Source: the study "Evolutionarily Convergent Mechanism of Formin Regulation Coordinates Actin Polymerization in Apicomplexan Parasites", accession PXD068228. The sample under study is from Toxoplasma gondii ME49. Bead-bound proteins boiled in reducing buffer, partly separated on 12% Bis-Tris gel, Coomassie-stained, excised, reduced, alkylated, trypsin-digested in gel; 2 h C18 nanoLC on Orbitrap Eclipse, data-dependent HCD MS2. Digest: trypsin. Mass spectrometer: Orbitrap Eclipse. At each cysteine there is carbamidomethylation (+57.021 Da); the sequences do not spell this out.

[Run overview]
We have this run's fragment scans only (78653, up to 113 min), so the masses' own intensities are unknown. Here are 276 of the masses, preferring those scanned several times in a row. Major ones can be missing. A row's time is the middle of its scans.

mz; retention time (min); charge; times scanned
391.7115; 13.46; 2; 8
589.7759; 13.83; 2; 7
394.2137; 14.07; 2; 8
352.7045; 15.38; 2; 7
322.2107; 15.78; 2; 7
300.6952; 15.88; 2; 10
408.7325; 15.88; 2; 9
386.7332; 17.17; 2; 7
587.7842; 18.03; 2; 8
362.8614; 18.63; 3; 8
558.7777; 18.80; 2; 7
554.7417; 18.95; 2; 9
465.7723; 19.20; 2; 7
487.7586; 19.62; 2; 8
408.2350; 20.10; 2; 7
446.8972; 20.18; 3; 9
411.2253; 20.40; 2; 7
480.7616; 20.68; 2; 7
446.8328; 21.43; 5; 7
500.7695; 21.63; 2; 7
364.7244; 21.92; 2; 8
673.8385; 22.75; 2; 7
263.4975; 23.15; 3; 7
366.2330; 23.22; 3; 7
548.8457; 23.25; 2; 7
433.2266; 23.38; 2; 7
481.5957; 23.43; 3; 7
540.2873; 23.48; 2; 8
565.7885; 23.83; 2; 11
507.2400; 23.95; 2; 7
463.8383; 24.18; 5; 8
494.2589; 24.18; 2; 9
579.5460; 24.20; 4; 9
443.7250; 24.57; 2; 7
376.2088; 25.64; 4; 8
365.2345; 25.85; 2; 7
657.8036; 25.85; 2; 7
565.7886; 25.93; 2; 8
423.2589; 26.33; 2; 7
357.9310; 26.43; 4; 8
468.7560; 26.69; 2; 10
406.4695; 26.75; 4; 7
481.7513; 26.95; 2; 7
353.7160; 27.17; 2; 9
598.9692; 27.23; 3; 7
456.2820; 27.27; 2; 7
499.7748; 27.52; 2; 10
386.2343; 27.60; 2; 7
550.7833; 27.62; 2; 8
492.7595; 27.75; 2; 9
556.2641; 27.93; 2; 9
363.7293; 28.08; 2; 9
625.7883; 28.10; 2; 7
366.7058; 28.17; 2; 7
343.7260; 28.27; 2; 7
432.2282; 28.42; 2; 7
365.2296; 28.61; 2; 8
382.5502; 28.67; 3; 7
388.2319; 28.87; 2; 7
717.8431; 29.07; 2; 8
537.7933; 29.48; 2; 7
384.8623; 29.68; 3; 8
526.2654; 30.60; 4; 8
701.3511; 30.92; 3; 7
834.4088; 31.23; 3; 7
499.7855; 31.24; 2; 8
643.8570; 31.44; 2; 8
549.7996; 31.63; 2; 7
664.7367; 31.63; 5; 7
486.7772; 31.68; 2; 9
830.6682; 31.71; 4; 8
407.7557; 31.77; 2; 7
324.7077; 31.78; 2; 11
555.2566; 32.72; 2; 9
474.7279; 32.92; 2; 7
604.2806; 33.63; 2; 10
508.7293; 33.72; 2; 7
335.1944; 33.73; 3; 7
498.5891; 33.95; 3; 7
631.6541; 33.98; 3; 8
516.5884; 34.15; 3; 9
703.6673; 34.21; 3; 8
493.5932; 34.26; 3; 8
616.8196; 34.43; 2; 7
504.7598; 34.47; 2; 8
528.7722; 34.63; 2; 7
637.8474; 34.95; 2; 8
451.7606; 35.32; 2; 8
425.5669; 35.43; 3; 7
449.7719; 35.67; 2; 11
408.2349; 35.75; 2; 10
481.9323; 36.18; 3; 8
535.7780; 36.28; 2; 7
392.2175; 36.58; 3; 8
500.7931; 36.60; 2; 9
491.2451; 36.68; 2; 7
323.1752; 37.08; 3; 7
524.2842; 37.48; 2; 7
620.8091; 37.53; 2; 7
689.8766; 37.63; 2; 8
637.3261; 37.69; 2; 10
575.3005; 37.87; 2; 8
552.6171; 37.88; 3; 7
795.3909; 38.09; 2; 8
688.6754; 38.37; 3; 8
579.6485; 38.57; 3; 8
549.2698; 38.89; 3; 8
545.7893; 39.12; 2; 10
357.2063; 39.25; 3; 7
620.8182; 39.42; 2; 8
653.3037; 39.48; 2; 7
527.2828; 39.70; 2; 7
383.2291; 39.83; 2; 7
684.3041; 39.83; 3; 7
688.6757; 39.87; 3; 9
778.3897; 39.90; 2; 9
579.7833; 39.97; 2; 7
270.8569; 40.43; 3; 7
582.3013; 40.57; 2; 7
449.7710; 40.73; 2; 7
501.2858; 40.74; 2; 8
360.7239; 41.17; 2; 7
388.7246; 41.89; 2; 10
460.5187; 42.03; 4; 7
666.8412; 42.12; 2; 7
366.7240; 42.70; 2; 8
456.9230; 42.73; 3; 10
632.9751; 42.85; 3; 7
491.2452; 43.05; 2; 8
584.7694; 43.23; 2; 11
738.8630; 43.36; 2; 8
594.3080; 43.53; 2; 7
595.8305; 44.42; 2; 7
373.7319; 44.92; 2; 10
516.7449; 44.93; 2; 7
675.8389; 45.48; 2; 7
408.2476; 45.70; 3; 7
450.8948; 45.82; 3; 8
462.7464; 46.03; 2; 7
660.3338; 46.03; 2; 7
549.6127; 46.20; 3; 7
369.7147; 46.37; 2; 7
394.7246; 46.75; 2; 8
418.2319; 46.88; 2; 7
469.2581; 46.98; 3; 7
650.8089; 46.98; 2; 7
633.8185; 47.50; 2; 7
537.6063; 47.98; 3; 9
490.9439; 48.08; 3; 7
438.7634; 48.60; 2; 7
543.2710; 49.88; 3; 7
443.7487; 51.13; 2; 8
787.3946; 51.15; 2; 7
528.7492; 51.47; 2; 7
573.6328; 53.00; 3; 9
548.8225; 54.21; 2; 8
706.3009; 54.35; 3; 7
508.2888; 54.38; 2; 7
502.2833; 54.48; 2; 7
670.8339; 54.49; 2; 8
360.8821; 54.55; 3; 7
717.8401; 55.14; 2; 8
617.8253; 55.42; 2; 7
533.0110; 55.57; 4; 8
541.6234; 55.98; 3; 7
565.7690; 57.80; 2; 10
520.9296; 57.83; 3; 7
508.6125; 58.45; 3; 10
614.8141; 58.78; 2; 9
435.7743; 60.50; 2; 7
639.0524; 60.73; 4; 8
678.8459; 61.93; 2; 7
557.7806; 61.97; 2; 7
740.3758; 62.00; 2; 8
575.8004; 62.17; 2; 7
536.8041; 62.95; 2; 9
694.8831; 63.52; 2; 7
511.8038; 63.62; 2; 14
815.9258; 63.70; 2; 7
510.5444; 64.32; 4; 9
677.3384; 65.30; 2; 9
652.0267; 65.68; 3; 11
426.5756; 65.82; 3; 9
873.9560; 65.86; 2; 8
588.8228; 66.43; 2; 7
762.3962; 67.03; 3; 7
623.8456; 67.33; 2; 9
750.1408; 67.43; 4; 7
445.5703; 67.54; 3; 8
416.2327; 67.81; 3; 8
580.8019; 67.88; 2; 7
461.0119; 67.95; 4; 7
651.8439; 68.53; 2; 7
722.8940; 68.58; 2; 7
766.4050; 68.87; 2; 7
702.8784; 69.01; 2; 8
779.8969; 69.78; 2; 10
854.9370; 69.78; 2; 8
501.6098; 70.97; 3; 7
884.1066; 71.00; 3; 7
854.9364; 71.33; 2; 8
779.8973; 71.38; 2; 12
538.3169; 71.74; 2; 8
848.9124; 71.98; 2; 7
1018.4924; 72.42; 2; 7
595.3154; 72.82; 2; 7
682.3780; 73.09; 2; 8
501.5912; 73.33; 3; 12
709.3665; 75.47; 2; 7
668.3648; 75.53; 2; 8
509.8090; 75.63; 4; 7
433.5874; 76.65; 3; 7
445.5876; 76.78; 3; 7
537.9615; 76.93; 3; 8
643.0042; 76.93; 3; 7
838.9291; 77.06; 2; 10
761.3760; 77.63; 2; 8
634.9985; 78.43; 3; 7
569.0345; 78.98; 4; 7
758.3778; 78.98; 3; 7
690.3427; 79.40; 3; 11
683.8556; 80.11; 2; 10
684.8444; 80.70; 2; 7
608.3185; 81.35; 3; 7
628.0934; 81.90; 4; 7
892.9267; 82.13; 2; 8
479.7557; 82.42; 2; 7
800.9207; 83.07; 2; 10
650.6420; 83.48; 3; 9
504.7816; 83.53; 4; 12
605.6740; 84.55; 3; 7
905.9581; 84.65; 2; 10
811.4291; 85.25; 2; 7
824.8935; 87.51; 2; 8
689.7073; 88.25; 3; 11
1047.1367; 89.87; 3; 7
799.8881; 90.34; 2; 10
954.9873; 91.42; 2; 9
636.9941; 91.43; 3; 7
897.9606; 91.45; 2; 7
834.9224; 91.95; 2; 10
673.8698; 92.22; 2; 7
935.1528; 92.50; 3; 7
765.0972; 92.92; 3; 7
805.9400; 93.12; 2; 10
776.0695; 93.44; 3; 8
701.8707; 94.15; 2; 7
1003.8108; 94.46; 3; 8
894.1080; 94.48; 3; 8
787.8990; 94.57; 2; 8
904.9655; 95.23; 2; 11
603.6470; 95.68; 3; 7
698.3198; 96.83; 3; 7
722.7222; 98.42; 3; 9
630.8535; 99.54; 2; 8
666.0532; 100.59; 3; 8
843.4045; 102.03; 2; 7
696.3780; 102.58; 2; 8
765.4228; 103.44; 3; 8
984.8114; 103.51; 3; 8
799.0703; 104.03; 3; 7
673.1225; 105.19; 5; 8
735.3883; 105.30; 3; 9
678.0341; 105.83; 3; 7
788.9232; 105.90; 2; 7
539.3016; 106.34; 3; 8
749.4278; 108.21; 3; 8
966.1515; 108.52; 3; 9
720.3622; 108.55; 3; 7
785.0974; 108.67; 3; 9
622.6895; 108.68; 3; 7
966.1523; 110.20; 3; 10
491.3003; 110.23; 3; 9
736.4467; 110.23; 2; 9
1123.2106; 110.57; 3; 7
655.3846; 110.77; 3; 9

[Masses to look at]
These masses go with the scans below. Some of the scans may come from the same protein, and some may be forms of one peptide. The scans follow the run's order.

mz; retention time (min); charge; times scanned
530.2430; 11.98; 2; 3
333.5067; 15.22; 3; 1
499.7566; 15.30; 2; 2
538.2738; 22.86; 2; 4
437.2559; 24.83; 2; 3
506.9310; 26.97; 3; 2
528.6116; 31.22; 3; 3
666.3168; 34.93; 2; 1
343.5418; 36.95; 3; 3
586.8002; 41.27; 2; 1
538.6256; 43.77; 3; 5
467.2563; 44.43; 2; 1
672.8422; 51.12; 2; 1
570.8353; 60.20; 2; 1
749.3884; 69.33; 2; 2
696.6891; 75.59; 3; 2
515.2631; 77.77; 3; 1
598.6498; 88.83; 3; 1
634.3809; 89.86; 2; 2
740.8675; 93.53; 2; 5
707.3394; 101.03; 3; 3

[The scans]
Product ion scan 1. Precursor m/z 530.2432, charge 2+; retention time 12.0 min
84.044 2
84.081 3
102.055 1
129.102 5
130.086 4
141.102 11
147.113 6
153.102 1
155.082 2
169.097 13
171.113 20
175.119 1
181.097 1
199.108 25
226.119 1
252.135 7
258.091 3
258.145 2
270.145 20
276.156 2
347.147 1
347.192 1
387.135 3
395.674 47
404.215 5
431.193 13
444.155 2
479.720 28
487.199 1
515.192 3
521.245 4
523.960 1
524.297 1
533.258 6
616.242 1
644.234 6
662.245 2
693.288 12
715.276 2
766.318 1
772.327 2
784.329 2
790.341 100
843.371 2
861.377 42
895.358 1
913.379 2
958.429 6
Sequences that fit: {"TPAPCEGAEK": "99%"}
Source protein: Uncharacterized protein (TGME49_268830, S8F0X4)
Explained peaks:
84.044 2 imm(E-H2O)
84.081 3 imm(K-NH3)
102.055 1 imm(E)
129.102 5 y1-H2O
130.086 4 y1-NH3
141.102 11 int PA-CO
147.113 6 y1
153.102 1 n/a
155.082 2 n/a
169.097 13 int PA
171.113 20 a2
175.119 1 n/a
181.097 1 b2-H2O
199.108 25 b2
226.119 1 n/a
252.135 7 b3-H2O
258.091 3 int PC
258.145 2 y2-H2O
270.145 20 b3
276.156 2 y2
347.147 1 y6++
347.192 1 y3
387.135 3 int PCE
395.674 47 y7++
404.215 5 y4
431.193 13 y8++
444.155 2 int PCEG
479.720 28 y9++
487.199 1 n/a
515.192 3 int PCEGA
521.245 4 n/a
523.960 1 n/a
524.297 1 n/a
533.258 6 y5
616.242 1 n/a
644.234 6 int PCEGAE
662.245 2 n/a
693.288 12 y6
715.276 2 n/a
766.318 1 b8-H2O
772.327 2 y7-H2O
784.329 2 b8
790.341 100 y7
843.371 2 y8-H2O
861.377 42 y8
895.358 1 b9-H2O
913.379 2 b9
958.429 6 y9

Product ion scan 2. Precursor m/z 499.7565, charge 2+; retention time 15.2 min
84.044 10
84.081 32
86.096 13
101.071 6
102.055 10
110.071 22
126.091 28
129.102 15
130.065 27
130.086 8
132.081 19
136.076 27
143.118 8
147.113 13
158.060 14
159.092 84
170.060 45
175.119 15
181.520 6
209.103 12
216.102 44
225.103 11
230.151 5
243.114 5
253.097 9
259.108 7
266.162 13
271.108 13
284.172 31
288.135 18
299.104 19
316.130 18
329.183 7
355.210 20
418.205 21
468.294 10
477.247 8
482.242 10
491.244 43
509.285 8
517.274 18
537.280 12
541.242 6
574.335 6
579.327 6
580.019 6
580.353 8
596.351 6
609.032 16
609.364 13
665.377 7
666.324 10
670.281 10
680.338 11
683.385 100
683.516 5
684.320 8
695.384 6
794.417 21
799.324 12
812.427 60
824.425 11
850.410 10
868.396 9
Sequences that fit: {"WESQIAHK": "99%"}
Source protein: Uncharacterized protein (TGME49_268830, S8F0X4)
Explained peaks:
84.044 10 imm(E-H2O)
84.081 32 imm(K-NH3)
86.096 13 imm(L/I)
101.071 6 imm(Q)
102.055 10 imm(E)
110.071 22 imm(H)
126.091 28 n/a
129.102 15 y1-H2O
130.065 27 n/a
130.086 8 y1-NH3
132.081 19 n/a
136.076 27 n/a
143.118 8 n/a
147.113 13 y1
158.060 14 n/a
159.092 84 imm(W)
170.060 45 n/a
175.119 15 n/a
181.520 6 n/a
209.103 12 int AH
216.102 44 n/a
225.103 11 n/a
230.151 5 n/a
243.114 5 n/a
253.097 9 n/a
259.108 7 n/a
266.162 13 y2-H2O
271.108 13 n/a
284.172 31 y2
288.135 18 a2
299.104 19 n/a
316.130 18 b2
329.183 7 int SQI
355.210 20 y3
418.205 21 n/a
468.294 10 y4
477.247 8 n/a
482.242 10 n/a
491.244 43 p-NH3++
509.285 8 n/a
517.274 18 n/a
537.280 12 n/a
541.242 6 n/a
574.335 6 n/a
579.327 6 y5-NH3
580.019 6 n/a
580.353 8 n/a
596.351 6 y5
609.032 16 n/a
609.364 13 n/a
665.377 7 y6-H2O
666.324 10 n/a
670.281 10 n/a
680.338 11 n/a
683.385 100 y6
683.516 5 n/a
684.320 8 n/a
695.384 6 n/a
794.417 21 y7-H2O
799.324 12 n/a
812.427 60 y7
824.425 11 n/a
850.410 10 n/a
868.396 9 n/a

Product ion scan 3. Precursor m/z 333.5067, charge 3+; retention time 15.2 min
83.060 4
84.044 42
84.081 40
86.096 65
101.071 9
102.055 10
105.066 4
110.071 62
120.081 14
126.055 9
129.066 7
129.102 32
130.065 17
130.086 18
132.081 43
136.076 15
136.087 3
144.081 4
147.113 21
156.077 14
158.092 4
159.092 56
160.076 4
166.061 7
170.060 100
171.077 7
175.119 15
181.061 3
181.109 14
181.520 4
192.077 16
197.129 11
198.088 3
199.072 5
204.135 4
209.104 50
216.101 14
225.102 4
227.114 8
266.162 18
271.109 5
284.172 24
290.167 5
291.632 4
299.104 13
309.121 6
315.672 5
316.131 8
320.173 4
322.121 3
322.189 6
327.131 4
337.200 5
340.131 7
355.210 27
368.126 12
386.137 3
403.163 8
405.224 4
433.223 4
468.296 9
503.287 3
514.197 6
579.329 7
Same neutral mass as scan 2, in a different charge state and at about the same time. Recurring here: that scan's b2, y1, y2, y3 and y4.
Sequences that fit: {"WESQIAHK": "99%"}
Source protein: Uncharacterized protein (TGME49_268830, S8F0X4)
Explained peaks:
83.060 4 n/a
84.044 42 imm(E-H2O)
84.081 40 imm(K-NH3)
86.096 65 imm(L/I)
101.071 9 imm(Q)
102.055 10 imm(E)
105.066 4 n/a
110.071 62 imm(H)
120.081 14 n/a
126.055 9 n/a
129.066 7 n/a
129.102 32 y1-H2O
130.065 17 n/a
130.086 18 y1-NH3
132.081 43 n/a
136.076 15 n/a
136.087 3 n/a
144.081 4 n/a
147.113 21 y1
156.077 14 n/a
158.092 4 n/a
159.092 56 imm(W)
160.076 4 n/a
166.061 7 n/a
170.060 100 n/a
171.077 7 n/a
175.119 15 n/a
181.061 3 n/a
181.109 14 n/a
181.520 4 n/a
192.077 16 n/a
197.129 11 n/a
198.088 3 n/a
199.072 5 n/a
204.135 4 n/a
209.104 50 n/a
216.101 14 n/a
225.102 4 n/a
227.114 8 n/a
266.162 18 y2-H2O
271.109 5 n/a
284.172 24 y2
290.167 5 y5-NH3++
291.632 4 n/a
299.104 13 n/a
309.121 6 n/a
315.672 5 n/a
316.131 8 b2
320.173 4 n/a
322.121 3 n/a
322.189 6 int IAH
327.131 4 n/a
337.200 5 y3-H2O
340.131 7 n/a
355.210 27 y3
368.126 12 n/a
386.137 3 n/a
403.163 8 b3
405.224 4 n/a
433.223 4 n/a
468.296 9 y4
503.287 3 n/a
514.197 6 b4-NH3
579.329 7 y5-NH3

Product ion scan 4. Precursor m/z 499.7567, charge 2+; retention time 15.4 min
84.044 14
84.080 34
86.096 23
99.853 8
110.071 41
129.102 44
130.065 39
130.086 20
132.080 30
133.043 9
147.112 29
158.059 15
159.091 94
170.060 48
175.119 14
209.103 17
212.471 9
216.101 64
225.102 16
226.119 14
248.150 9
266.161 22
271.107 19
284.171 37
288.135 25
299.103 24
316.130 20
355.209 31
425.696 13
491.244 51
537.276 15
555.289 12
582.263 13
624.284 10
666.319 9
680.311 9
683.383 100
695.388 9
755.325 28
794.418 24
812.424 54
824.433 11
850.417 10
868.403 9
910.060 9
The same precursor as scan 2 and at about the same time. Shared peaks include that scan's b2, y1, y2, y3, y6 and y7.
Sequences that fit: {"WESQIAHK": "99%"}
Source protein: Uncharacterized protein (TGME49_268830, S8F0X4)
Explained peaks:
84.044 14 imm(E-H2O)
84.080 34 imm(K-NH3)
86.096 23 imm(L/I)
99.853 8 n/a
110.071 41 imm(H)
129.102 44 y1-H2O
130.065 39 n/a
130.086 20 y1-NH3
132.080 30 n/a
133.043 9 n/a
147.112 29 y1
158.059 15 n/a
159.091 94 imm(W)
170.060 48 n/a
175.119 14 n/a
209.103 17 int AH
212.471 9 n/a
216.101 64 n/a
225.102 16 n/a
226.119 14 n/a
248.150 9 n/a
266.161 22 y2-H2O
271.107 19 n/a
284.171 37 y2
288.135 25 a2
299.103 24 n/a
316.130 20 b2
355.209 31 y3
425.696 13 n/a
491.244 51 p-NH3++
537.276 15 n/a
555.289 12 n/a
582.263 13 n/a
624.284 10 n/a
666.319 9 n/a
680.311 9 n/a
683.383 100 y6
695.388 9 n/a
755.325 28 n/a
794.418 24 y7-H2O
812.424 54 y7
824.433 11 n/a
850.417 10 n/a
868.403 9 n/a
910.060 9 n/a

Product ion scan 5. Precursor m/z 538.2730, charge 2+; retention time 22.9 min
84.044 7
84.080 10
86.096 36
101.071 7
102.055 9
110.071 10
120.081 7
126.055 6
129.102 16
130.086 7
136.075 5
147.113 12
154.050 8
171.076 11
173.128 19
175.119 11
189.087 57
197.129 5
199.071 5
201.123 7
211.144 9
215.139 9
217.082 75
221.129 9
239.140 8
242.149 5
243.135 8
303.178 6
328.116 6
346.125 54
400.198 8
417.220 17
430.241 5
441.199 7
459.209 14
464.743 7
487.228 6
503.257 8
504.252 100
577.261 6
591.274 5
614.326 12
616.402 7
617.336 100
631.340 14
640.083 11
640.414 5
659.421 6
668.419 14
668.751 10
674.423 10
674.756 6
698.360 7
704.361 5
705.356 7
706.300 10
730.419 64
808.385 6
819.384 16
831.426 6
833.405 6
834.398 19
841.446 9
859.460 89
Sequences that fit: {"SEELLSNGAR": "99%"}
Source protein: Uncharacterized protein (TGME49_268830, S8F0X4)
Explained peaks:
84.044 7 imm(E-H2O)
84.080 10 n/a
86.096 36 imm(L/I)
101.071 7 n/a
102.055 9 imm(E)
110.071 10 n/a
120.081 7 n/a
126.055 6 n/a
129.102 16 n/a
130.086 7 n/a
136.075 5 n/a
147.113 12 n/a
154.050 8 n/a
171.076 11 n/a
173.128 19 int LS-CO
175.119 11 y1
189.087 57 a2
197.129 5 n/a
199.071 5 b2-H2O
201.123 7 int LS
211.144 9 n/a
215.139 9 int EL-CO
217.082 75 b2
221.129 9 n/a
239.140 8 n/a
242.149 5 n/a
243.135 8 int EL
303.178 6 y3
328.116 6 b3-H2O
346.125 54 b3
400.198 8 y4-NH3
417.220 17 y4
430.241 5 n/a
441.199 7 b4-H2O
459.209 14 b4
464.743 7 n/a
487.228 6 y5-NH3
503.257 8 n/a
504.252 100 y5
577.261 6 n/a
591.274 5 n/a
614.326 12 n/a
616.402 7 n/a
617.336 100 y6
631.340 14 n/a
640.083 11 n/a
640.414 5 n/a
659.421 6 n/a
668.419 14 n/a
668.751 10 n/a
674.423 10 n/a
674.756 6 n/a
698.360 7 n/a
704.361 5 n/a
705.356 7 n/a
706.300 10 n/a
730.419 64 y7
808.385 6 n/a
819.384 16 n/a
831.426 6 n/a
833.405 6 n/a
834.398 19 n/a
841.446 9 y8-H2O
859.460 89 y8

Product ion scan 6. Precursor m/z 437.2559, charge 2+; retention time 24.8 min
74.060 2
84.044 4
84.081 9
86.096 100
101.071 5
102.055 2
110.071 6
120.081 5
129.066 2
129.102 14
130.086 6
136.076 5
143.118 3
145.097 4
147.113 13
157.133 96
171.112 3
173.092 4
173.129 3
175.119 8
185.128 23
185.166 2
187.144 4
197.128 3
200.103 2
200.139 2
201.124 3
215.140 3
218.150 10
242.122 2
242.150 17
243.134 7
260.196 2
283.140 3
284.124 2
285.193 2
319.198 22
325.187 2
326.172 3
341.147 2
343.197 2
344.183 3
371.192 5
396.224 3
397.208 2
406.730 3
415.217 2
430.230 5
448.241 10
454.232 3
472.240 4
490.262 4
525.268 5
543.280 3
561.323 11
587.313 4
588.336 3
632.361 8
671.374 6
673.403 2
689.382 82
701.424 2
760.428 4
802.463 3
Sequences that fit: {"ALGALETAK": "99%"}
Source protein: Uncharacterized protein (TGME49_268830, S8F0X4)
Explained peaks:
74.060 2 imm(T)
84.044 4 imm(E-H2O)
84.081 9 imm(K-NH3)
86.096 100 imm(L/I)
101.071 5 int GA-CO
102.055 2 imm(E)
110.071 6 n/a
120.081 5 n/a
129.066 2 int GA
129.102 14 y1-H2O
130.086 6 y1-NH3
136.076 5 n/a
143.118 3 int LG-CO
145.097 4 int TA-CO
147.113 13 y1
157.133 96 a2
171.112 3 int LG
173.092 4 int TA
173.129 3 n/a
175.119 8 n/a
185.128 23 b2
185.166 2 n/a
187.144 4 n/a
197.128 3 n/a
200.103 2 n/a
200.139 2 y2-H2O
201.124 3 y2-NH3
215.140 3 int LE-CO
218.150 10 y2
242.122 2 n/a
242.150 17 b3
243.134 7 int LE
260.196 2 n/a
283.140 3 n/a
284.124 2 n/a
285.193 2 n/a
319.198 22 y3
325.187 2 n/a
326.172 3 int LET-H2O
341.147 2 n/a
343.197 2 n/a
344.183 3 int LET
371.192 5 int GALE
396.224 3 n/a
397.208 2 n/a
406.730 3 n/a
415.217 2 int ALET
430.230 5 y4-H2O
448.241 10 y4
454.232 3 n/a
472.240 4 n/a
490.262 4 n/a
525.268 5 n/a
543.280 3 n/a
561.323 11 y5
587.313 4 n/a
588.336 3 n/a
632.361 8 y6
671.374 6 y7-H2O
673.403 2 n/a
689.382 82 y7
701.424 2 n/a
760.428 4 n/a
802.463 3 y8

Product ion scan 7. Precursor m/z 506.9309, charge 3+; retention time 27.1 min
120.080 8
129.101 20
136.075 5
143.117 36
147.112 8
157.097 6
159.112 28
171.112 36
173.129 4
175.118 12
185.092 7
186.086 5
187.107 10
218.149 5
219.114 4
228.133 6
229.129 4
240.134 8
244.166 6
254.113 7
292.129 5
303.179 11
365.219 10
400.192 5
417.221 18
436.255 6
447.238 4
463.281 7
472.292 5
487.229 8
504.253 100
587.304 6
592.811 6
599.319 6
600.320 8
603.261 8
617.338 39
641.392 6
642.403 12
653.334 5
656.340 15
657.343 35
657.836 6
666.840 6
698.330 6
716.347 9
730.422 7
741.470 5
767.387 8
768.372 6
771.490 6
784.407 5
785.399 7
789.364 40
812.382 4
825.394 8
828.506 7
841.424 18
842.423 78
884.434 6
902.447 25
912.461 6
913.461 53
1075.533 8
Against scan 5, the neutral mass is about 443.24 Da heavier. Recurring here: scan 5's y1, y3, y4, y5, y6 and y7. Shifted by that mass: that scan's b3 to 789.364 (b7 here), b4 to 902.447 (b8 here).
Sequences that fit: {"SVEKSEELLSNGAR": "99%"}
Source protein: Uncharacterized protein (TGME49_268830, S8F0X4)
Explained peaks:
120.080 8 n/a
129.101 20 n/a
136.075 5 n/a
143.117 36 n/a
147.112 8 n/a
157.097 6 n/a
159.112 28 a2
171.112 36 n/a
173.129 4 n/a
175.118 12 y1
185.092 7 n/a
186.086 5 n/a
187.107 10 b2
218.149 5 n/a
219.114 4 n/a
228.133 6 n/a
229.129 4 y2-NH3
240.134 8 n/a
244.166 6 n/a
254.113 7 n/a
292.129 5 n/a
303.179 11 y3
365.219 10 n/a
400.192 5 y4-NH3
417.221 18 y4
436.255 6 n/a
447.238 4 n/a
463.281 7 n/a
472.292 5 n/a
487.229 8 y5-NH3
504.253 100 y5
587.304 6 n/a
592.811 6 n/a
599.319 6 n/a
600.320 8 n/a
603.261 8 n/a
617.338 39 y6
641.392 6 n/a
642.403 12 n/a
653.334 5 n/a
656.340 15 n/a
657.343 35 n/a
657.836 6 y12-H2O++
666.840 6 y12++
698.330 6 n/a
716.347 9 n/a
730.422 7 y7
741.470 5 n/a
767.387 8 n/a
768.372 6 n/a
771.490 6 n/a
784.407 5 n/a
785.399 7 n/a
789.364 40 b7
812.382 4 n/a
825.394 8 n/a
828.506 7 n/a
841.424 18 n/a
842.423 78 n/a
884.434 6 b8-H2O
902.447 25 b8
912.461 6 n/a
913.461 53 n/a
1075.533 8 y10

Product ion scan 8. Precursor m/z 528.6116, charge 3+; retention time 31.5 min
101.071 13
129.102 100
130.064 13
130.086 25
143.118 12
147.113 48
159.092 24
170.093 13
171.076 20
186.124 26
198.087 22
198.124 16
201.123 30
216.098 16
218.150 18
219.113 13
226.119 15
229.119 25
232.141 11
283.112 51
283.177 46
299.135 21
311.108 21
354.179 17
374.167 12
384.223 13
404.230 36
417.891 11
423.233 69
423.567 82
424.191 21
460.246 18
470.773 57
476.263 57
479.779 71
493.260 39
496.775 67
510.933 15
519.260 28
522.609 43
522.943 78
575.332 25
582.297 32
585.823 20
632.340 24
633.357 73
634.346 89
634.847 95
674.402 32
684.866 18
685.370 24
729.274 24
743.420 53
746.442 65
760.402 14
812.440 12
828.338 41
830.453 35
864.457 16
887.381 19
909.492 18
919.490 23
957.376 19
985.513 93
Sequences that fit: {"QSTPGKPQQIDWAK": "99%"}
Source protein: Uncharacterized protein (TGME49_268830, S8F0X4)
Explained peaks:
101.071 13 a1
129.102 100 y1-H2O
130.064 13 n/a
130.086 25 y1-NH3
143.118 12 n/a
147.113 48 y1
159.092 24 imm(W)
170.093 13 n/a
171.076 20 n/a
186.124 26 n/a
198.087 22 b2-H2O
198.124 16 n/a
201.123 30 y2-NH3
216.098 16 b2
218.150 18 y2
219.113 13 n/a
226.119 15 n/a
229.119 25 n/a
232.141 11 n/a
283.112 51 n/a
283.177 46 int PGK
299.135 21 b3-H2O
311.108 21 n/a
354.179 17 int PQQ
374.167 12 n/a
384.223 13 int TPGK
404.230 36 y3
417.891 11 n/a
423.233 69 y11+++
423.567 82 y11+++ iso1
424.191 21 n/a
460.246 18 n/a
470.773 57 n/a
476.263 57 n/a
479.779 71 n/a
493.260 39 y8++
496.775 67 n/a
510.933 15 n/a
519.260 28 y4
522.609 43 p-H2O+++
522.943 78 p-H2O+++ iso1
575.332 25 n/a
582.297 32 n/a
585.823 20 y10++
632.340 24 y5
633.357 73 n/a
634.346 89 y11++
634.847 95 y11++ iso1
674.402 32 n/a
684.866 18 y12++
685.370 24 y12++ iso1
729.274 24 n/a
743.420 53 n/a
746.442 65 n/a
760.402 14 y6
812.440 12 n/a
828.338 41 n/a
830.453 35 n/a
864.457 16 n/a
887.381 19 n/a
909.492 18 n/a
919.490 23 n/a
957.376 19 n/a
985.513 93 y8

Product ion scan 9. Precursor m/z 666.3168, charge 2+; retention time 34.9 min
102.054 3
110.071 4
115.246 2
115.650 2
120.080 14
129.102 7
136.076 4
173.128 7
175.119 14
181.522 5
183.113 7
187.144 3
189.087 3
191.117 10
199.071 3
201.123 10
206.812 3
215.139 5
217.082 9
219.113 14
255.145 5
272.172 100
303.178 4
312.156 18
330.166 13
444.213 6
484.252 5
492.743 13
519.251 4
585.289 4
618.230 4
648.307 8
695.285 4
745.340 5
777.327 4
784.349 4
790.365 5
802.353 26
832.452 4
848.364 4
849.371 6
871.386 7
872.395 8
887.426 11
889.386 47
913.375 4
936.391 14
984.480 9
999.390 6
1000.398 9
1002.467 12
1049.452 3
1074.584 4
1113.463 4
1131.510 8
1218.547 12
Sequences that fit: {"EAFPPAAEGEASR": "99%"}
Source protein: Uncharacterized protein (TGME49_304640, A0A125YTH9)
Explained peaks:
102.054 3 a1
110.071 4 n/a
115.246 2 n/a
115.650 2 n/a
120.080 14 imm(F)
129.102 7 n/a
136.076 4 n/a
173.128 7 n/a
175.119 14 y1
181.522 5 n/a
183.113 7 n/a
187.144 3 n/a
189.087 3 n/a
191.117 10 n/a
199.071 3 n/a
201.123 10 n/a
206.812 3 n/a
215.139 5 n/a
217.082 9 n/a
219.113 14 n/a
255.145 5 n/a
272.172 100 n/a
303.178 4 n/a
312.156 18 n/a
330.166 13 n/a
444.213 6 y9++
484.252 5 n/a
492.743 13 y10++
519.251 4 y5
585.289 4 n/a
618.230 4 n/a
648.307 8 y6
695.285 4 n/a
745.340 5 n/a
777.327 4 n/a
784.349 4 n/a
790.365 5 y8
802.353 26 n/a
832.452 4 n/a
848.364 4 n/a
849.371 6 n/a
871.386 7 n/a
872.395 8 n/a
887.426 11 y9
889.386 47 n/a
913.375 4 n/a
936.391 14 n/a
984.480 9 y10
999.390 6 n/a
1000.398 9 n/a
1002.467 12 n/a
1049.452 3 n/a
1074.584 4 n/a
1113.463 4 n/a
1131.510 8 n/a
1218.547 12 n/a

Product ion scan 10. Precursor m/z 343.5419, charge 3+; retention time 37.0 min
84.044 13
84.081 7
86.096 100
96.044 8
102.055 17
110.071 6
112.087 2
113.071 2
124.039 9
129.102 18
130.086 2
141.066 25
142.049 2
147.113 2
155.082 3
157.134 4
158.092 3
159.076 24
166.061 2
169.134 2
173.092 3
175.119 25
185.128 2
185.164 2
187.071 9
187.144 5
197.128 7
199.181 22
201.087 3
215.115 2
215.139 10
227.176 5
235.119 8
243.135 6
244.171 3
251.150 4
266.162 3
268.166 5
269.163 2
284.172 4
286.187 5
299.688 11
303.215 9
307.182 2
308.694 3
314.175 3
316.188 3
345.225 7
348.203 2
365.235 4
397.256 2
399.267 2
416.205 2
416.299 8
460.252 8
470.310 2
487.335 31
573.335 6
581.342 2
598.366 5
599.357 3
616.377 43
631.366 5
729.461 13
Sequences that fit: {"VEALELKAR": "90%", "VEALELAKR": "5%"}
Source protein: Uncharacterized protein (TGME49_292935, S8FCT1)
Explained peaks for the first candidate:
84.044 13 imm(E-H2O)
84.081 7 imm(K-NH3)
86.096 100 imm(L/I)
96.044 8 n/a
102.055 17 imm(E)
110.071 6 n/a
112.087 2 imm(R-NH3)
113.071 2 n/a
124.039 9 n/a
129.102 18 n/a
130.086 2 n/a
141.066 25 n/a
142.049 2 n/a
147.113 2 n/a
155.082 3 n/a
157.134 4 int AL-CO
158.092 3 y1-NH3
159.076 24 n/a
166.061 2 n/a
169.134 2 n/a
173.092 3 int EA-CO
175.119 25 y1
185.128 2 int AL
185.164 2 n/a
187.071 9 n/a
187.144 5 n/a
197.128 7 n/a
199.181 22 n/a
201.087 3 int EA
215.115 2 n/a
215.139 10 int LE-CO
227.176 5 n/a
235.119 8 n/a
243.135 6 int LE
244.171 3 y4++
251.150 4 n/a
266.162 3 n/a
268.166 5 n/a
269.163 2 n/a
284.172 4 n/a
286.187 5 n/a
299.688 11 y5-H2O++
303.215 9 n/a
307.182 2 n/a
308.694 3 y5++
314.175 3 n/a
316.188 3 n/a
345.225 7 n/a
348.203 2 n/a
365.235 4 y6++
397.256 2 n/a
399.267 2 n/a
416.205 2 n/a
416.299 8 n/a
460.252 8 n/a
470.310 2 y4-NH3
487.335 31 y4
573.335 6 n/a
581.342 2 n/a
598.366 5 y5-H2O
599.357 3 y5-NH3
616.377 43 y5
631.366 5 n/a
729.461 13 y6

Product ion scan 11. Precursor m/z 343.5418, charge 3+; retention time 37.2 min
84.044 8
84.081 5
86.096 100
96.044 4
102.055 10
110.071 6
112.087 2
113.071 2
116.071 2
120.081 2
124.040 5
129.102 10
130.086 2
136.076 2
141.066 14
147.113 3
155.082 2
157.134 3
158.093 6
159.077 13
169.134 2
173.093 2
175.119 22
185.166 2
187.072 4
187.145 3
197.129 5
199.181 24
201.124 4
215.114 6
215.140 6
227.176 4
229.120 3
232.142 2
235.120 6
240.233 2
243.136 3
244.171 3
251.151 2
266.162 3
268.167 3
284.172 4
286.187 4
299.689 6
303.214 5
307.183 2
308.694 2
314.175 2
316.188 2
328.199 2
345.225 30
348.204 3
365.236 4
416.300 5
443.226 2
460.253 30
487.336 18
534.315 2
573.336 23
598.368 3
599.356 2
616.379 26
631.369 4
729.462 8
Same precursor as scan 10 and at about the same time. The peaks in common include that scan's y1, y4, y4++, y5, y5++, y6 and y6++.
Sequences that fit: {"VEALELKAR": "90%", "VEALELAKR": "5%"}
Source protein: Uncharacterized protein (TGME49_292935, S8FCT1)
Explained peaks for the first candidate:
84.044 8 imm(E-H2O)
84.081 5 imm(K-NH3)
86.096 100 imm(L/I)
96.044 4 n/a
102.055 10 imm(E)
110.071 6 n/a
112.087 2 imm(R-NH3)
113.071 2 n/a
116.071 2 n/a
120.081 2 n/a
124.040 5 n/a
129.102 10 n/a
130.086 2 n/a
136.076 2 n/a
141.066 14 n/a
147.113 3 n/a
155.082 2 n/a
157.134 3 n/a
158.093 6 y1-NH3
159.077 13 n/a
169.134 2 n/a
173.093 2 n/a
175.119 22 y1
185.166 2 n/a
187.072 4 n/a
187.145 3 n/a
197.129 5 n/a
199.181 24 n/a
201.124 4 a2
215.114 6 n/a
215.140 6 int LE-CO
227.176 4 n/a
229.120 3 b2
232.142 2 n/a
235.120 6 n/a
240.233 2 n/a
243.136 3 int LE
244.171 3 y4++
251.151 2 n/a
266.162 3 n/a
268.167 3 n/a
284.172 4 n/a
286.187 4 n/a
299.689 6 y5-H2O++
303.214 5 n/a
307.183 2 n/a
308.694 2 y5++
314.175 2 n/a
316.188 2 n/a
328.199 2 n/a
345.225 30 n/a
348.204 3 n/a
365.236 4 y6++
416.300 5 n/a
443.226 2 n/a
460.253 30 n/a
487.336 18 y4
534.315 2 n/a
573.336 23 n/a
598.368 3 y5-H2O
599.356 2 y5-NH3
616.379 26 y5
631.369 4 n/a
729.462 8 y6

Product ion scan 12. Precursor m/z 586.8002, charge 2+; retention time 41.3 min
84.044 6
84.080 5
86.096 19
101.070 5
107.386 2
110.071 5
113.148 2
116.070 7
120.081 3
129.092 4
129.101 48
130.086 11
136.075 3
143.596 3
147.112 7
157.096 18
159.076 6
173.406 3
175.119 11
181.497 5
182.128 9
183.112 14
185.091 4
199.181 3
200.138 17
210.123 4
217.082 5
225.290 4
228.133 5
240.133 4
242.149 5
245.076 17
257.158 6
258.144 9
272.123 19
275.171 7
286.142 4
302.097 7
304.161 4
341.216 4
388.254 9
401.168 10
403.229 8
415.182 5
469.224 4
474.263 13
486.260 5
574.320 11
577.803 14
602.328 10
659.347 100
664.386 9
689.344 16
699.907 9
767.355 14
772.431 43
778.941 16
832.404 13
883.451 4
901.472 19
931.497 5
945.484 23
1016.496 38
Sequences that fit: {"GVDELGQAVER": "99%"}
Source protein: Uncharacterized protein (TGME49_304640, A0A125YTH9)
Explained peaks:
84.044 6 imm(E-H2O)
84.080 5 n/a
86.096 19 imm(L/I)
101.070 5 imm(Q)
107.386 2 n/a
110.071 5 n/a
113.148 2 n/a
116.070 7 n/a
120.081 3 n/a
129.092 4 n/a
129.101 48 a2
130.086 11 n/a
136.075 3 n/a
143.596 3 n/a
147.112 7 n/a
157.096 18 b2
159.076 6 n/a
173.406 3 n/a
175.119 11 y1
181.497 5 n/a
182.128 9 n/a
183.112 14 n/a
185.091 4 n/a
199.181 3 n/a
200.138 17 n/a
210.123 4 n/a
217.082 5 int DE-CO
225.290 4 n/a
228.133 5 n/a
240.133 4 n/a
242.149 5 n/a
245.076 17 int DE
257.158 6 n/a
258.144 9 n/a
272.123 19 b3
275.171 7 n/a
286.142 4 n/a
302.097 7 n/a
304.161 4 y2
341.216 4 n/a
388.254 9 n/a
401.168 10 b4
403.229 8 y3
415.182 5 int DELG
469.224 4 n/a
474.263 13 y4
486.260 5 n/a
574.320 11 n/a
577.803 14 n/a
602.328 10 y5
659.347 100 y6
664.386 9 n/a
689.344 16 n/a
699.907 9 n/a
767.355 14 n/a
772.431 43 y7
778.941 16 n/a
832.404 13 n/a
883.451 4 n/a
901.472 19 y8
931.497 5 n/a
945.484 23 n/a
1016.496 38 y9

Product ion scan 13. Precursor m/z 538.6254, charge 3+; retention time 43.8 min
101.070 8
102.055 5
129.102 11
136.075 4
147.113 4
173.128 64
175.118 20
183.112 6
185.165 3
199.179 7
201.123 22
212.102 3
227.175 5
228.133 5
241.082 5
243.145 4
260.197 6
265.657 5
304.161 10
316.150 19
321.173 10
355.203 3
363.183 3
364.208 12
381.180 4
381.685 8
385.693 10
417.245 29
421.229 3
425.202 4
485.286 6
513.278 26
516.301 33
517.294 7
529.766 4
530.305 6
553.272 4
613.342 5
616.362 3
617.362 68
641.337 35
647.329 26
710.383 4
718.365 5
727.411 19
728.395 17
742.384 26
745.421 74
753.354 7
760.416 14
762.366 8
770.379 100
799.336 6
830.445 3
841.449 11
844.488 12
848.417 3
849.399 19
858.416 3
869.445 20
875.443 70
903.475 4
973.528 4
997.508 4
Sequences that fit: {"LRDGAQEVQTVIER": "99%"}
Source protein: Uncharacterized protein (TGME49_268830, S8F0X4)
Explained peaks:
101.070 8 imm(Q)
102.055 5 imm(E)
129.102 11 n/a
136.075 4 n/a
147.113 4 n/a
173.128 64 n/a
175.118 20 y1
183.112 6 n/a
185.165 3 n/a
199.179 7 n/a
201.123 22 n/a
212.102 3 n/a
227.175 5 n/a
228.133 5 int VQ
241.082 5 n/a
243.145 4 n/a
260.197 6 n/a
265.657 5 n/a
304.161 10 y2
316.150 19 n/a
321.173 10 b6++
355.203 3 n/a
363.183 3 n/a
364.208 12 y6-H2O++
381.180 4 n/a
381.685 8 n/a
385.693 10 b7++
417.245 29 y3
421.229 3 n/a
425.202 4 n/a
485.286 6 a5
513.278 26 b5
516.301 33 n/a
517.294 7 n/a
529.766 4 n/a
530.305 6 n/a
553.272 4 n/a
613.342 5 a6
616.362 3 n/a
617.362 68 y5
641.337 35 b6
647.329 26 n/a
710.383 4 n/a
718.365 5 n/a
727.411 19 y6-H2O
728.395 17 y6-NH3
742.384 26 y13-NH3++
745.421 74 y6
753.354 7 b7-NH3
760.416 14 n/a
762.366 8 n/a
770.379 100 b7
799.336 6 n/a
830.445 3 n/a
841.449 11 a8
844.488 12 y7
848.417 3 n/a
849.399 19 n/a
858.416 3 n/a
869.445 20 b8
875.443 70 n/a
903.475 4 n/a
973.528 4 y8
997.508 4 b9
Likely also present: TVDLMGQGVR (2+), giving b2 201.123, b3 316.150, y6 647.329, y7 760.416, y8 875.443

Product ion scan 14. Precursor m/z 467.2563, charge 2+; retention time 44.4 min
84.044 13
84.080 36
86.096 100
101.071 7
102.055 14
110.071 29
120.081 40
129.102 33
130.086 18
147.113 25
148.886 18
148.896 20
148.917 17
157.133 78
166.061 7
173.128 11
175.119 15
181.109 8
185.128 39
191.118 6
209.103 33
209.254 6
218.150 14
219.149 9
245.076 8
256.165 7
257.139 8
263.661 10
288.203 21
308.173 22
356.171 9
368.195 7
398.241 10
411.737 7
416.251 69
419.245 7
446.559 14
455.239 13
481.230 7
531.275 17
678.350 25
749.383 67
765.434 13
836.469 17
Sequences that fit: {"ALAFDPTAK": "99%"}
Source protein: Uncharacterized protein (TGME49_304640, A0A125YTH9)
Explained peaks:
84.044 13 n/a
84.080 36 imm(K-NH3)
86.096 100 imm(L/I)
101.071 7 n/a
102.055 14 n/a
110.071 29 n/a
120.081 40 imm(F)
129.102 33 y1-H2O
130.086 18 y1-NH3
147.113 25 y1
148.886 18 n/a
148.896 20 n/a
148.917 17 n/a
157.133 78 a2
166.061 7 n/a
173.128 11 n/a
175.119 15 n/a
181.109 8 n/a
185.128 39 b2
191.118 6 n/a
209.103 33 n/a
209.254 6 n/a
218.150 14 y2
219.149 9 n/a
245.076 8 n/a
256.165 7 b3
257.139 8 y5-H2O++
263.661 10 n/a
288.203 21 n/a
308.173 22 n/a
356.171 9 n/a
368.195 7 n/a
398.241 10 y4-H2O
411.737 7 n/a
416.251 69 y4
419.245 7 n/a
446.559 14 n/a
455.239 13 n/a
481.230 7 n/a
531.275 17 y5
678.350 25 y6
749.383 67 y7
765.434 13 n/a
836.469 17 n/a

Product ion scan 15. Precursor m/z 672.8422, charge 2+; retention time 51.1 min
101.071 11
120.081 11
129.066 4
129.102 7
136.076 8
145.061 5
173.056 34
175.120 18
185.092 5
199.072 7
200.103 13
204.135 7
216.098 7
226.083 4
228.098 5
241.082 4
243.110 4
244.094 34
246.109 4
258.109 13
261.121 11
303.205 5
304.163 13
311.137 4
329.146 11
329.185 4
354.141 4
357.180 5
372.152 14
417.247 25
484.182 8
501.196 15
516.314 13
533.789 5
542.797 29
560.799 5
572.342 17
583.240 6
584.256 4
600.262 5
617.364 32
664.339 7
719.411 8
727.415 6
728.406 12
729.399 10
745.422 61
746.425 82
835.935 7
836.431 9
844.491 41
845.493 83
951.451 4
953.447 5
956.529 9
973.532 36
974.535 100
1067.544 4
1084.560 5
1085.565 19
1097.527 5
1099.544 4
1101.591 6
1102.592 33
Against scan 13, the neutral mass is about 269.18 Da lighter. The peaks in common include that scan's y1, y2, y3, y5, y6, y7 and y8. Moved by the same mass: scan 13's b5 to 244.094 (b3 here), b6 to 372.152 (b4 here), b7 to 501.196 (b5 here), b8 to 600.262 (b6 here).
Sequences that fit: {"DGAQEVQTVIER": "99%"}
Source protein: Uncharacterized protein (TGME49_268830, S8F0X4)
Explained peaks:
101.071 11 imm(Q)
120.081 11 n/a
129.066 4 int GA
129.102 7 n/a
136.076 8 n/a
145.061 5 a2
173.056 34 b2
175.120 18 y1
185.092 5 n/a
199.072 7 n/a
200.103 13 int AQ
204.135 7 n/a
216.098 7 a3
226.083 4 b3-H2O
228.098 5 n/a
241.082 4 n/a
243.110 4 n/a
244.094 34 b3
246.109 4 n/a
258.109 13 int QE
261.121 11 n/a
303.205 5 n/a
304.163 13 y2
311.137 4 int AQE-H2O
329.146 11 int AQE
329.185 4 int VQT
354.141 4 b4-H2O
357.180 5 int QEV
372.152 14 b4
417.247 25 y3
484.182 8 n/a
501.196 15 b5
516.314 13 y4
533.789 5 n/a
542.797 29 n/a
560.799 5 n/a
572.342 17 n/a
583.240 6 b6-NH3
584.256 4 n/a
600.262 5 b6
617.364 32 y5
664.339 7 n/a
719.411 8 n/a
727.415 6 y6-H2O
728.406 12 n/a
729.399 10 n/a
745.422 61 y6
746.425 82 n/a
835.935 7 n/a
836.431 9 n/a
844.491 41 y7
845.493 83 n/a
951.451 4 n/a
953.447 5 n/a
956.529 9 n/a
973.532 36 y8
974.535 100 n/a
1067.544 4 n/a
1084.560 5 y9-NH3
1085.565 19 n/a
1097.527 5 n/a
1099.544 4 n/a
1101.591 6 y9
1102.592 33 n/a

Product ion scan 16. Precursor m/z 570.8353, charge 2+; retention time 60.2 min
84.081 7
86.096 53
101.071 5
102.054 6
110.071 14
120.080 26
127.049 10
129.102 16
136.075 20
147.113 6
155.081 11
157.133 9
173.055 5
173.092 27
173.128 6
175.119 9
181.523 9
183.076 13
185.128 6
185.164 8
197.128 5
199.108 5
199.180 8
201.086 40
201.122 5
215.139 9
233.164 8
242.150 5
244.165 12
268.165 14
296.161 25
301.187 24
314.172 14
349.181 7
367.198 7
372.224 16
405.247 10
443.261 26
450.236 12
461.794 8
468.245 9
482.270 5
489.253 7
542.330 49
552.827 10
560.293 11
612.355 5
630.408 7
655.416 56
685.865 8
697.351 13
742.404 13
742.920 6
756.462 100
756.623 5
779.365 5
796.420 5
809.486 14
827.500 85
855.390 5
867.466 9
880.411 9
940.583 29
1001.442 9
Sequences that fit: {"EALATLVAAGPK": "99%"}
Source protein: Uncharacterized protein (TGME49_304640, A0A125YTH9)
Explained peaks:
84.081 7 imm(K-NH3)
86.096 53 imm(L/I)
101.071 5 n/a
102.054 6 a1
110.071 14 n/a
120.080 26 n/a
127.049 10 n/a
129.102 16 y1-H2O
136.075 20 n/a
147.113 6 y1
155.081 11 int GP
157.133 9 int AL-CO
173.055 5 n/a
173.092 27 a2
173.128 6 n/a
175.119 9 n/a
181.523 9 n/a
183.076 13 b2-H2O
185.128 6 int AL
185.164 8 n/a
197.128 5 int TL-H2O
199.108 5 n/a
199.180 8 n/a
201.086 40 b2
201.122 5 n/a
215.139 9 int TL
233.164 8 n/a
242.150 5 int VAA
244.165 12 y2
268.165 14 n/a
296.161 25 b3-H2O
301.187 24 y3
314.172 14 b3
349.181 7 n/a
367.198 7 b4-H2O
372.224 16 y4
405.247 10 y9-H2O++
443.261 26 y5
450.236 12 n/a
461.794 8 y10-H2O++
468.245 9 b5-H2O
482.270 5 n/a
489.253 7 n/a
542.330 49 y6
552.827 10 n/a
560.293 11 n/a
612.355 5 n/a
630.408 7 n/a
655.416 56 y7
685.865 8 n/a
697.351 13 n/a
742.404 13 n/a
742.920 6 n/a
756.462 100 y8
756.623 5 n/a
779.365 5 n/a
796.420 5 n/a
809.486 14 y9-H2O
827.500 85 y9
855.390 5 n/a
867.466 9 n/a
880.411 9 n/a
940.583 29 y10
1001.442 9 n/a

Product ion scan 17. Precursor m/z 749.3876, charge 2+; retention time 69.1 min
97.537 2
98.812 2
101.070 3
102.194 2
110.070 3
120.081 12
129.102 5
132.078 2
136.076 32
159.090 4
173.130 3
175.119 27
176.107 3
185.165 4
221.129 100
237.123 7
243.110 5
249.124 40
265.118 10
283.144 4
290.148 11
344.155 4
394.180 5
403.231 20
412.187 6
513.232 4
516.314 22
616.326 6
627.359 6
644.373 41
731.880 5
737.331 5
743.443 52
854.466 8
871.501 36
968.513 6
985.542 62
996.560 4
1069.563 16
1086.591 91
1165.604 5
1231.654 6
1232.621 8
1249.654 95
Sequences that fit: {"TFYTNQVQILDR": "99%"}
Source protein: Uncharacterized protein (TGME49_268830, S8F0X4)
Explained peaks:
97.537 2 n/a
98.812 2 n/a
101.070 3 imm(Q)
102.194 2 n/a
110.070 3 n/a
120.081 12 imm(F)
129.102 5 n/a
132.078 2 n/a
136.076 32 imm(Y)
159.090 4 n/a
173.130 3 n/a
175.119 27 y1
176.107 3 n/a
185.165 4 n/a
221.129 100 a2
237.123 7 int YT-CO
243.110 5 int NQ
249.124 40 b2
265.118 10 int YT
283.144 4 n/a
290.148 11 y2
344.155 4 int TNQ
394.180 5 b3-H2O
403.231 20 y3
412.187 6 b3
513.232 4 b4
516.314 22 y4
616.326 6 y10-H2O++
627.359 6 n/a
644.373 41 y5
731.880 5 n/a
737.331 5 b6-H2O
743.443 52 y6
854.466 8 y7-NH3
871.501 36 y7
968.513 6 y8-NH3
985.542 62 y8
996.560 4 n/a
1069.563 16 y9-NH3
1086.591 91 y9
1165.604 5 n/a
1231.654 6 y10-H2O
1232.621 8 y10-NH3
1249.654 95 y10

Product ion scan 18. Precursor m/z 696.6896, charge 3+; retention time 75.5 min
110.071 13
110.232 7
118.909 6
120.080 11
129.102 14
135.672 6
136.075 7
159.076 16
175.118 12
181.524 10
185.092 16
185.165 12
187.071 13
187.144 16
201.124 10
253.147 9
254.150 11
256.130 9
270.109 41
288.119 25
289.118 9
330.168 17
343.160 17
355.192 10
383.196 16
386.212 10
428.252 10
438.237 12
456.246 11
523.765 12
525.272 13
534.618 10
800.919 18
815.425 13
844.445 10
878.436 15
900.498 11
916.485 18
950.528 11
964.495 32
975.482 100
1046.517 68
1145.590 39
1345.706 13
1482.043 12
Sequences that fit: {"DATLSPSASLVAPGHAFAYGR": "99%"}
Source protein: Uncharacterized protein (TGME49_304640, A0A125YTH9)
Explained peaks:
110.071 13 imm(H)
110.232 7 n/a
118.909 6 n/a
120.080 11 imm(F)
129.102 14 n/a
135.672 6 n/a
136.075 7 imm(Y)
159.076 16 a2
175.118 12 y1
181.524 10 n/a
185.092 16 int SP
185.165 12 n/a
187.071 13 b2
187.144 16 n/a
201.124 10 int LS
253.147 9 n/a
254.150 11 n/a
256.130 9 int PSA
270.109 41 b3-H2O
288.119 25 b3
289.118 9 n/a
330.168 17 n/a
343.160 17 int SPSA
355.192 10 n/a
383.196 16 b4-H2O
386.212 10 n/a
428.252 10 n/a
438.237 12 n/a
456.246 11 int PSASL
523.765 12 y10++
525.272 13 n/a
534.618 10 n/a
800.919 18 y16++
815.425 13 n/a
844.445 10 y17++
878.436 15 y8
900.498 11 n/a
916.485 18 n/a
950.528 11 n/a
964.495 32 n/a
975.482 100 y9
1046.517 68 y10
1145.590 39 y11
1345.706 13 y13
1482.043 12 n/a

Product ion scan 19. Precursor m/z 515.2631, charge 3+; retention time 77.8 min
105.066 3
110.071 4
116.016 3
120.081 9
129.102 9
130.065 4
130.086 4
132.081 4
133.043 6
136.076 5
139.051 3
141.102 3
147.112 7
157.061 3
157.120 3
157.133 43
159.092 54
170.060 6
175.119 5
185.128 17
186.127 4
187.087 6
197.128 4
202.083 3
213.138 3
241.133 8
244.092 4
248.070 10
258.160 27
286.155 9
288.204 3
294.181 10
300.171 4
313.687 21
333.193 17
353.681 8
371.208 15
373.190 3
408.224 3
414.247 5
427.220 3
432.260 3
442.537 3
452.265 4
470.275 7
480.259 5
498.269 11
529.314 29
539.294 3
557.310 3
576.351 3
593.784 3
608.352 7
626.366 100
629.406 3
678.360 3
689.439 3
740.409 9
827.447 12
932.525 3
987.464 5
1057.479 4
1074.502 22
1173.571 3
Sequences that fit: {"ALWVSCSNPPVWK": "99%"}
Source protein: Uncharacterized protein (TGME49_268830, S8F0X4)
Explained peaks:
105.066 3 n/a
110.071 4 n/a
116.016 3 n/a
120.081 9 n/a
129.102 9 y1-H2O
130.065 4 n/a
130.086 4 y1-NH3
132.081 4 n/a
133.043 6 imm(C(cam))
136.076 5 n/a
139.051 3 n/a
141.102 3 n/a
147.112 7 y1
157.061 3 n/a
157.120 3 n/a
157.133 43 a2
159.092 54 imm(W)
170.060 6 n/a
175.119 5 n/a
185.128 17 b2
186.127 4 n/a
187.087 6 n/a
197.128 4 int PV
202.083 3 int SN
213.138 3 n/a
241.133 8 n/a
244.092 4 n/a
248.070 10 int SC
258.160 27 int WV-CO
286.155 9 int WV
288.204 3 n/a
294.181 10 int PPV
300.171 4 int LW
313.687 21 y5++
333.193 17 y2
353.681 8 n/a
371.208 15 b3
373.190 3 int WVS
408.224 3 int NPPV
414.247 5 y3-H2O
427.220 3 n/a
432.260 3 y3
442.537 3 n/a
452.265 4 b4-H2O
470.275 7 b4
480.259 5 int PPVW
498.269 11 n/a
529.314 29 y4
539.294 3 b5-H2O
557.310 3 b5
576.351 3 n/a
593.784 3 n/a
608.352 7 n/a
626.366 100 y5
629.406 3 n/a
678.360 3 n/a
689.439 3 n/a
740.409 9 y6
827.447 12 y7
932.525 3 n/a
987.464 5 y8
1057.479 4 y9-NH3
1074.502 22 y9
1173.571 3 y10

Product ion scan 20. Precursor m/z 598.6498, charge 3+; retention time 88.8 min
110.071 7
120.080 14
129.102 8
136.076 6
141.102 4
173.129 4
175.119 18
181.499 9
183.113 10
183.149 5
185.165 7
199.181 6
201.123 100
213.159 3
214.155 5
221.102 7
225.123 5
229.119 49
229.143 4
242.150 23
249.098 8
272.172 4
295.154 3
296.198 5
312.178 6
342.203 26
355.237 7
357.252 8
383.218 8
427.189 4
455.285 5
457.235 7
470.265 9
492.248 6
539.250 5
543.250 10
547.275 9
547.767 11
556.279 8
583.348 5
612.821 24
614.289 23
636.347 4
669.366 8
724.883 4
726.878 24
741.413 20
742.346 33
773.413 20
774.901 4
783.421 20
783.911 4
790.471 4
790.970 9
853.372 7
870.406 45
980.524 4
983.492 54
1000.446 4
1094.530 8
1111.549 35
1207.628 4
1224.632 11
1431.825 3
Sequences that fit: {"DLIDILQLQQACAHR": "99%"}
Source protein: Uncharacterized protein (TGME49_304640, A0A125YTH9)
Explained peaks:
110.071 7 imm(H)
120.080 14 n/a
129.102 8 n/a
136.076 6 n/a
141.102 4 n/a
173.129 4 n/a
175.119 18 y1
181.499 9 n/a
183.113 10 n/a
183.149 5 n/a
185.165 7 n/a
199.181 6 n/a
201.123 100 a2
213.159 3 n/a
214.155 5 int LQ-CO
221.102 7 n/a
225.123 5 n/a
229.119 49 b2
229.143 4 n/a
242.150 23 int LQ
249.098 8 n/a
272.172 4 n/a
295.154 3 y2-NH3
296.198 5 n/a
312.178 6 y2
342.203 26 b3
355.237 7 int ILQ
357.252 8 n/a
383.218 8 y3
427.189 4 y7-NH3++
455.285 5 n/a
457.235 7 b4
470.265 9 int DILQ
492.248 6 y8++
539.250 5 n/a
543.250 10 y4
547.275 9 n/a
547.767 11 y9-NH3++
556.279 8 y9++
583.348 5 n/a
612.821 24 y10++
614.289 23 y5
636.347 4 n/a
669.366 8 y11++
724.883 4 n/a
726.878 24 y12++
741.413 20 n/a
742.346 33 y6
773.413 20 n/a
774.901 4 y13-NH3++
783.421 20 y13++
783.911 4 n/a
790.471 4 n/a
790.970 9 n/a
853.372 7 y7-NH3
870.406 45 y7
980.524 4 n/a
983.492 54 y8
1000.446 4 n/a
1094.530 8 y9-NH3
1111.549 35 y9
1207.628 4 n/a
1224.632 11 y10
1431.825 3 n/a

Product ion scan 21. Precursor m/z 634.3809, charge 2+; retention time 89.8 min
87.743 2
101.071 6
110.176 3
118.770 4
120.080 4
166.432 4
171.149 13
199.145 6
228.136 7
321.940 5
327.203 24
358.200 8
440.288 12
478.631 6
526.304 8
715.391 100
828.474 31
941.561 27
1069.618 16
Sequences that fit: {"VVQLLPSWGLR": "90%"}
Source protein: Uncharacterized protein (TGME49_304640, A0A125YTH9)
Explained peaks:
87.743 2 n/a
101.071 6 imm(Q)
110.176 3 n/a
118.770 4 n/a
120.080 4 n/a
166.432 4 n/a
171.149 13 a2
199.145 6 b2
228.136 7 int VQ
321.940 5 n/a
327.203 24 b3
358.200 8 y6++
440.288 12 b4
478.631 6 n/a
526.304 8 y9-H2O++
715.391 100 y6
828.474 31 y7
941.561 27 y8
1069.618 16 y9

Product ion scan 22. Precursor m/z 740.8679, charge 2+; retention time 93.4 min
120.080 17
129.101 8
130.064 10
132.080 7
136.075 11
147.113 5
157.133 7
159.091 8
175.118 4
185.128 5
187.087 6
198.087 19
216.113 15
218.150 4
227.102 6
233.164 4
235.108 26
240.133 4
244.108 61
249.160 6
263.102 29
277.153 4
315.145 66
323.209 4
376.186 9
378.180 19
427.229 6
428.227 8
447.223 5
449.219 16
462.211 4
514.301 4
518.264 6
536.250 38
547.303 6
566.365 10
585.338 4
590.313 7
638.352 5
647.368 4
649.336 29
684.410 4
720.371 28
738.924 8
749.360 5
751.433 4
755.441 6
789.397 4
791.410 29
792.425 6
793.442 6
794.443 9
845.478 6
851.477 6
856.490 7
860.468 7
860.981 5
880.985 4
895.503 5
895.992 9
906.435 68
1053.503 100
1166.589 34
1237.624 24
Sequences that fit: {"GWALFDAALSACAK": "99%"}
Source protein: Uncharacterized protein (TGME49_268830, S8F0X4)
Explained peaks:
120.080 17 imm(F)
129.101 8 y1-H2O
130.064 10 n/a
132.080 7 n/a
136.075 11 n/a
147.113 5 y1
157.133 7 int AL-CO
159.091 8 imm(W)
175.118 4 n/a
185.128 5 int AL
187.087 6 n/a
198.087 19 n/a
216.113 15 a2
218.150 4 y2
227.102 6 n/a
233.164 4 n/a
235.108 26 int FD-CO
240.133 4 n/a
244.108 61 b2
249.160 6 n/a
263.102 29 int FD
277.153 4 n/a
315.145 66 b3
323.209 4 n/a
376.186 9 int LFD
378.180 19 y3
427.229 6 n/a
428.227 8 b4
447.223 5 int ALFD
449.219 16 y4
462.211 4 n/a
514.301 4 n/a
518.264 6 n/a
536.250 38 y5
547.303 6 n/a
566.365 10 n/a
585.338 4 n/a
590.313 7 n/a
638.352 5 n/a
647.368 4 n/a
649.336 29 y6
684.410 4 n/a
720.371 28 y7
738.924 8 n/a
749.360 5 n/a
751.433 4 n/a
755.441 6 n/a
789.397 4 n/a
791.410 29 y8
792.425 6 n/a
793.442 6 n/a
794.443 9 n/a
845.478 6 n/a
851.477 6 n/a
856.490 7 n/a
860.468 7 n/a
860.981 5 n/a
880.985 4 n/a
895.503 5 n/a
895.992 9 n/a
906.435 68 y9
1053.503 100 y10
1166.589 34 y11
1237.624 24 y12

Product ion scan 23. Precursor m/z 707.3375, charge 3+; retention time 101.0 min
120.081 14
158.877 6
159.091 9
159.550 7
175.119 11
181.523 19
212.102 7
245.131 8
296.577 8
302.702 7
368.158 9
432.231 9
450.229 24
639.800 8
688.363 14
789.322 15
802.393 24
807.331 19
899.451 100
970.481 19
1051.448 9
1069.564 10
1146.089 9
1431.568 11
Sequences that fit: {"DSWM(+15.99)SLAPFVAPNNAAAWR": "90%"}
Source protein: Uncharacterized protein (TGME49_268830, S8F0X4)
Explained peaks:
120.081 14 imm(F)
158.877 6 n/a
159.091 9 imm(W)
159.550 7 n/a
175.119 11 y1
181.523 19 n/a
212.102 7 int PN
245.131 8 n/a
296.577 8 n/a
302.702 7 n/a
368.158 9 n/a
432.231 9 y3
450.229 24 y8++
639.800 8 n/a
688.363 14 y6
789.322 15 b7-H2O
802.393 24 y7
807.331 19 b7
899.451 100 y8
970.481 19 y9
1051.448 9 b9
1069.564 10 y10
1146.089 9 n/a
1431.568 11 n/a

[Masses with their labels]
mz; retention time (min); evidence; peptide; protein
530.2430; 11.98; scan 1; TPAPCEGAEK; Uncharacterized protein (S8F0X4)
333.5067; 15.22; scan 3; WESQIAHK; Uncharacterized protein (S8F0X4)
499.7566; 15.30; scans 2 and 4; WESQIAHK; Uncharacterized protein (S8F0X4)
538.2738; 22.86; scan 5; SEELLSNGAR; Uncharacterized protein (S8F0X4)
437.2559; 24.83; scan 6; ALGALETAK; Uncharacterized protein (S8F0X4)
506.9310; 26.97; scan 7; SVEKSEELLSNGAR; Uncharacterized protein (S8F0X4)
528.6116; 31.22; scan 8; QSTPGKPQQIDWAK; Uncharacterized protein (S8F0X4)
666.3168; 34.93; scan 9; EAFPPAAEGEASR; Uncharacterized protein (A0A125YTH9)
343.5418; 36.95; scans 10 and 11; VEALELKAR; Uncharacterized protein (S8FCT1)
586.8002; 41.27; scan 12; GVDELGQAVER; Uncharacterized protein (A0A125YTH9)
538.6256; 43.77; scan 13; LRDGAQEVQTVIER; Uncharacterized protein (S8F0X4)
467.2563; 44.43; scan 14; ALAFDPTAK; Uncharacterized protein (A0A125YTH9)
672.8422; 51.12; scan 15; DGAQEVQTVIER; Uncharacterized protein (S8F0X4)
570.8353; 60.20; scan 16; EALATLVAAGPK; Uncharacterized protein (A0A125YTH9)
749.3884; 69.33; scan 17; TFYTNQVQILDR; Uncharacterized protein (S8F0X4)
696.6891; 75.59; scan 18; DATLSPSASLVAPGHAFAYGR; Uncharacterized protein (A0A125YTH9)
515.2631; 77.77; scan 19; ALWVSCSNPPVWK; Uncharacterized protein (S8F0X4)
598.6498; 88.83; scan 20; DLIDILQLQQACAHR; Uncharacterized protein (A0A125YTH9)
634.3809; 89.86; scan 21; VVQLLPSWGLR; Uncharacterized protein (A0A125YTH9)
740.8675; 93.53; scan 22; GWALFDAALSACAK; Uncharacterized protein (S8F0X4)
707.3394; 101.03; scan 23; DSWM(+15.99)SLAPFVAPNNAAAWR; Uncharacterized protein (S8F0X4)

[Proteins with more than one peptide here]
- Scans 1, 2, 3, 4, 5, 6, 7, 8, 13, 15, 17, 19, 22 and 23: 12 peptides of Uncharacterized protein (TGME49_268830, S8F0X4). These scans cover residues 19-37, 39-74 and 82-153 of its 536 residues.
- Scans 9, 12, 14, 16, 18, 20 and 21: 7 peptides of Uncharacterized protein (TGME49_304640, A0A125YTH9). These scans cover residues 396-406, 456-470, 524-536, 592-602, 620-631, 820-840 and 956-964 of its 1167 residues.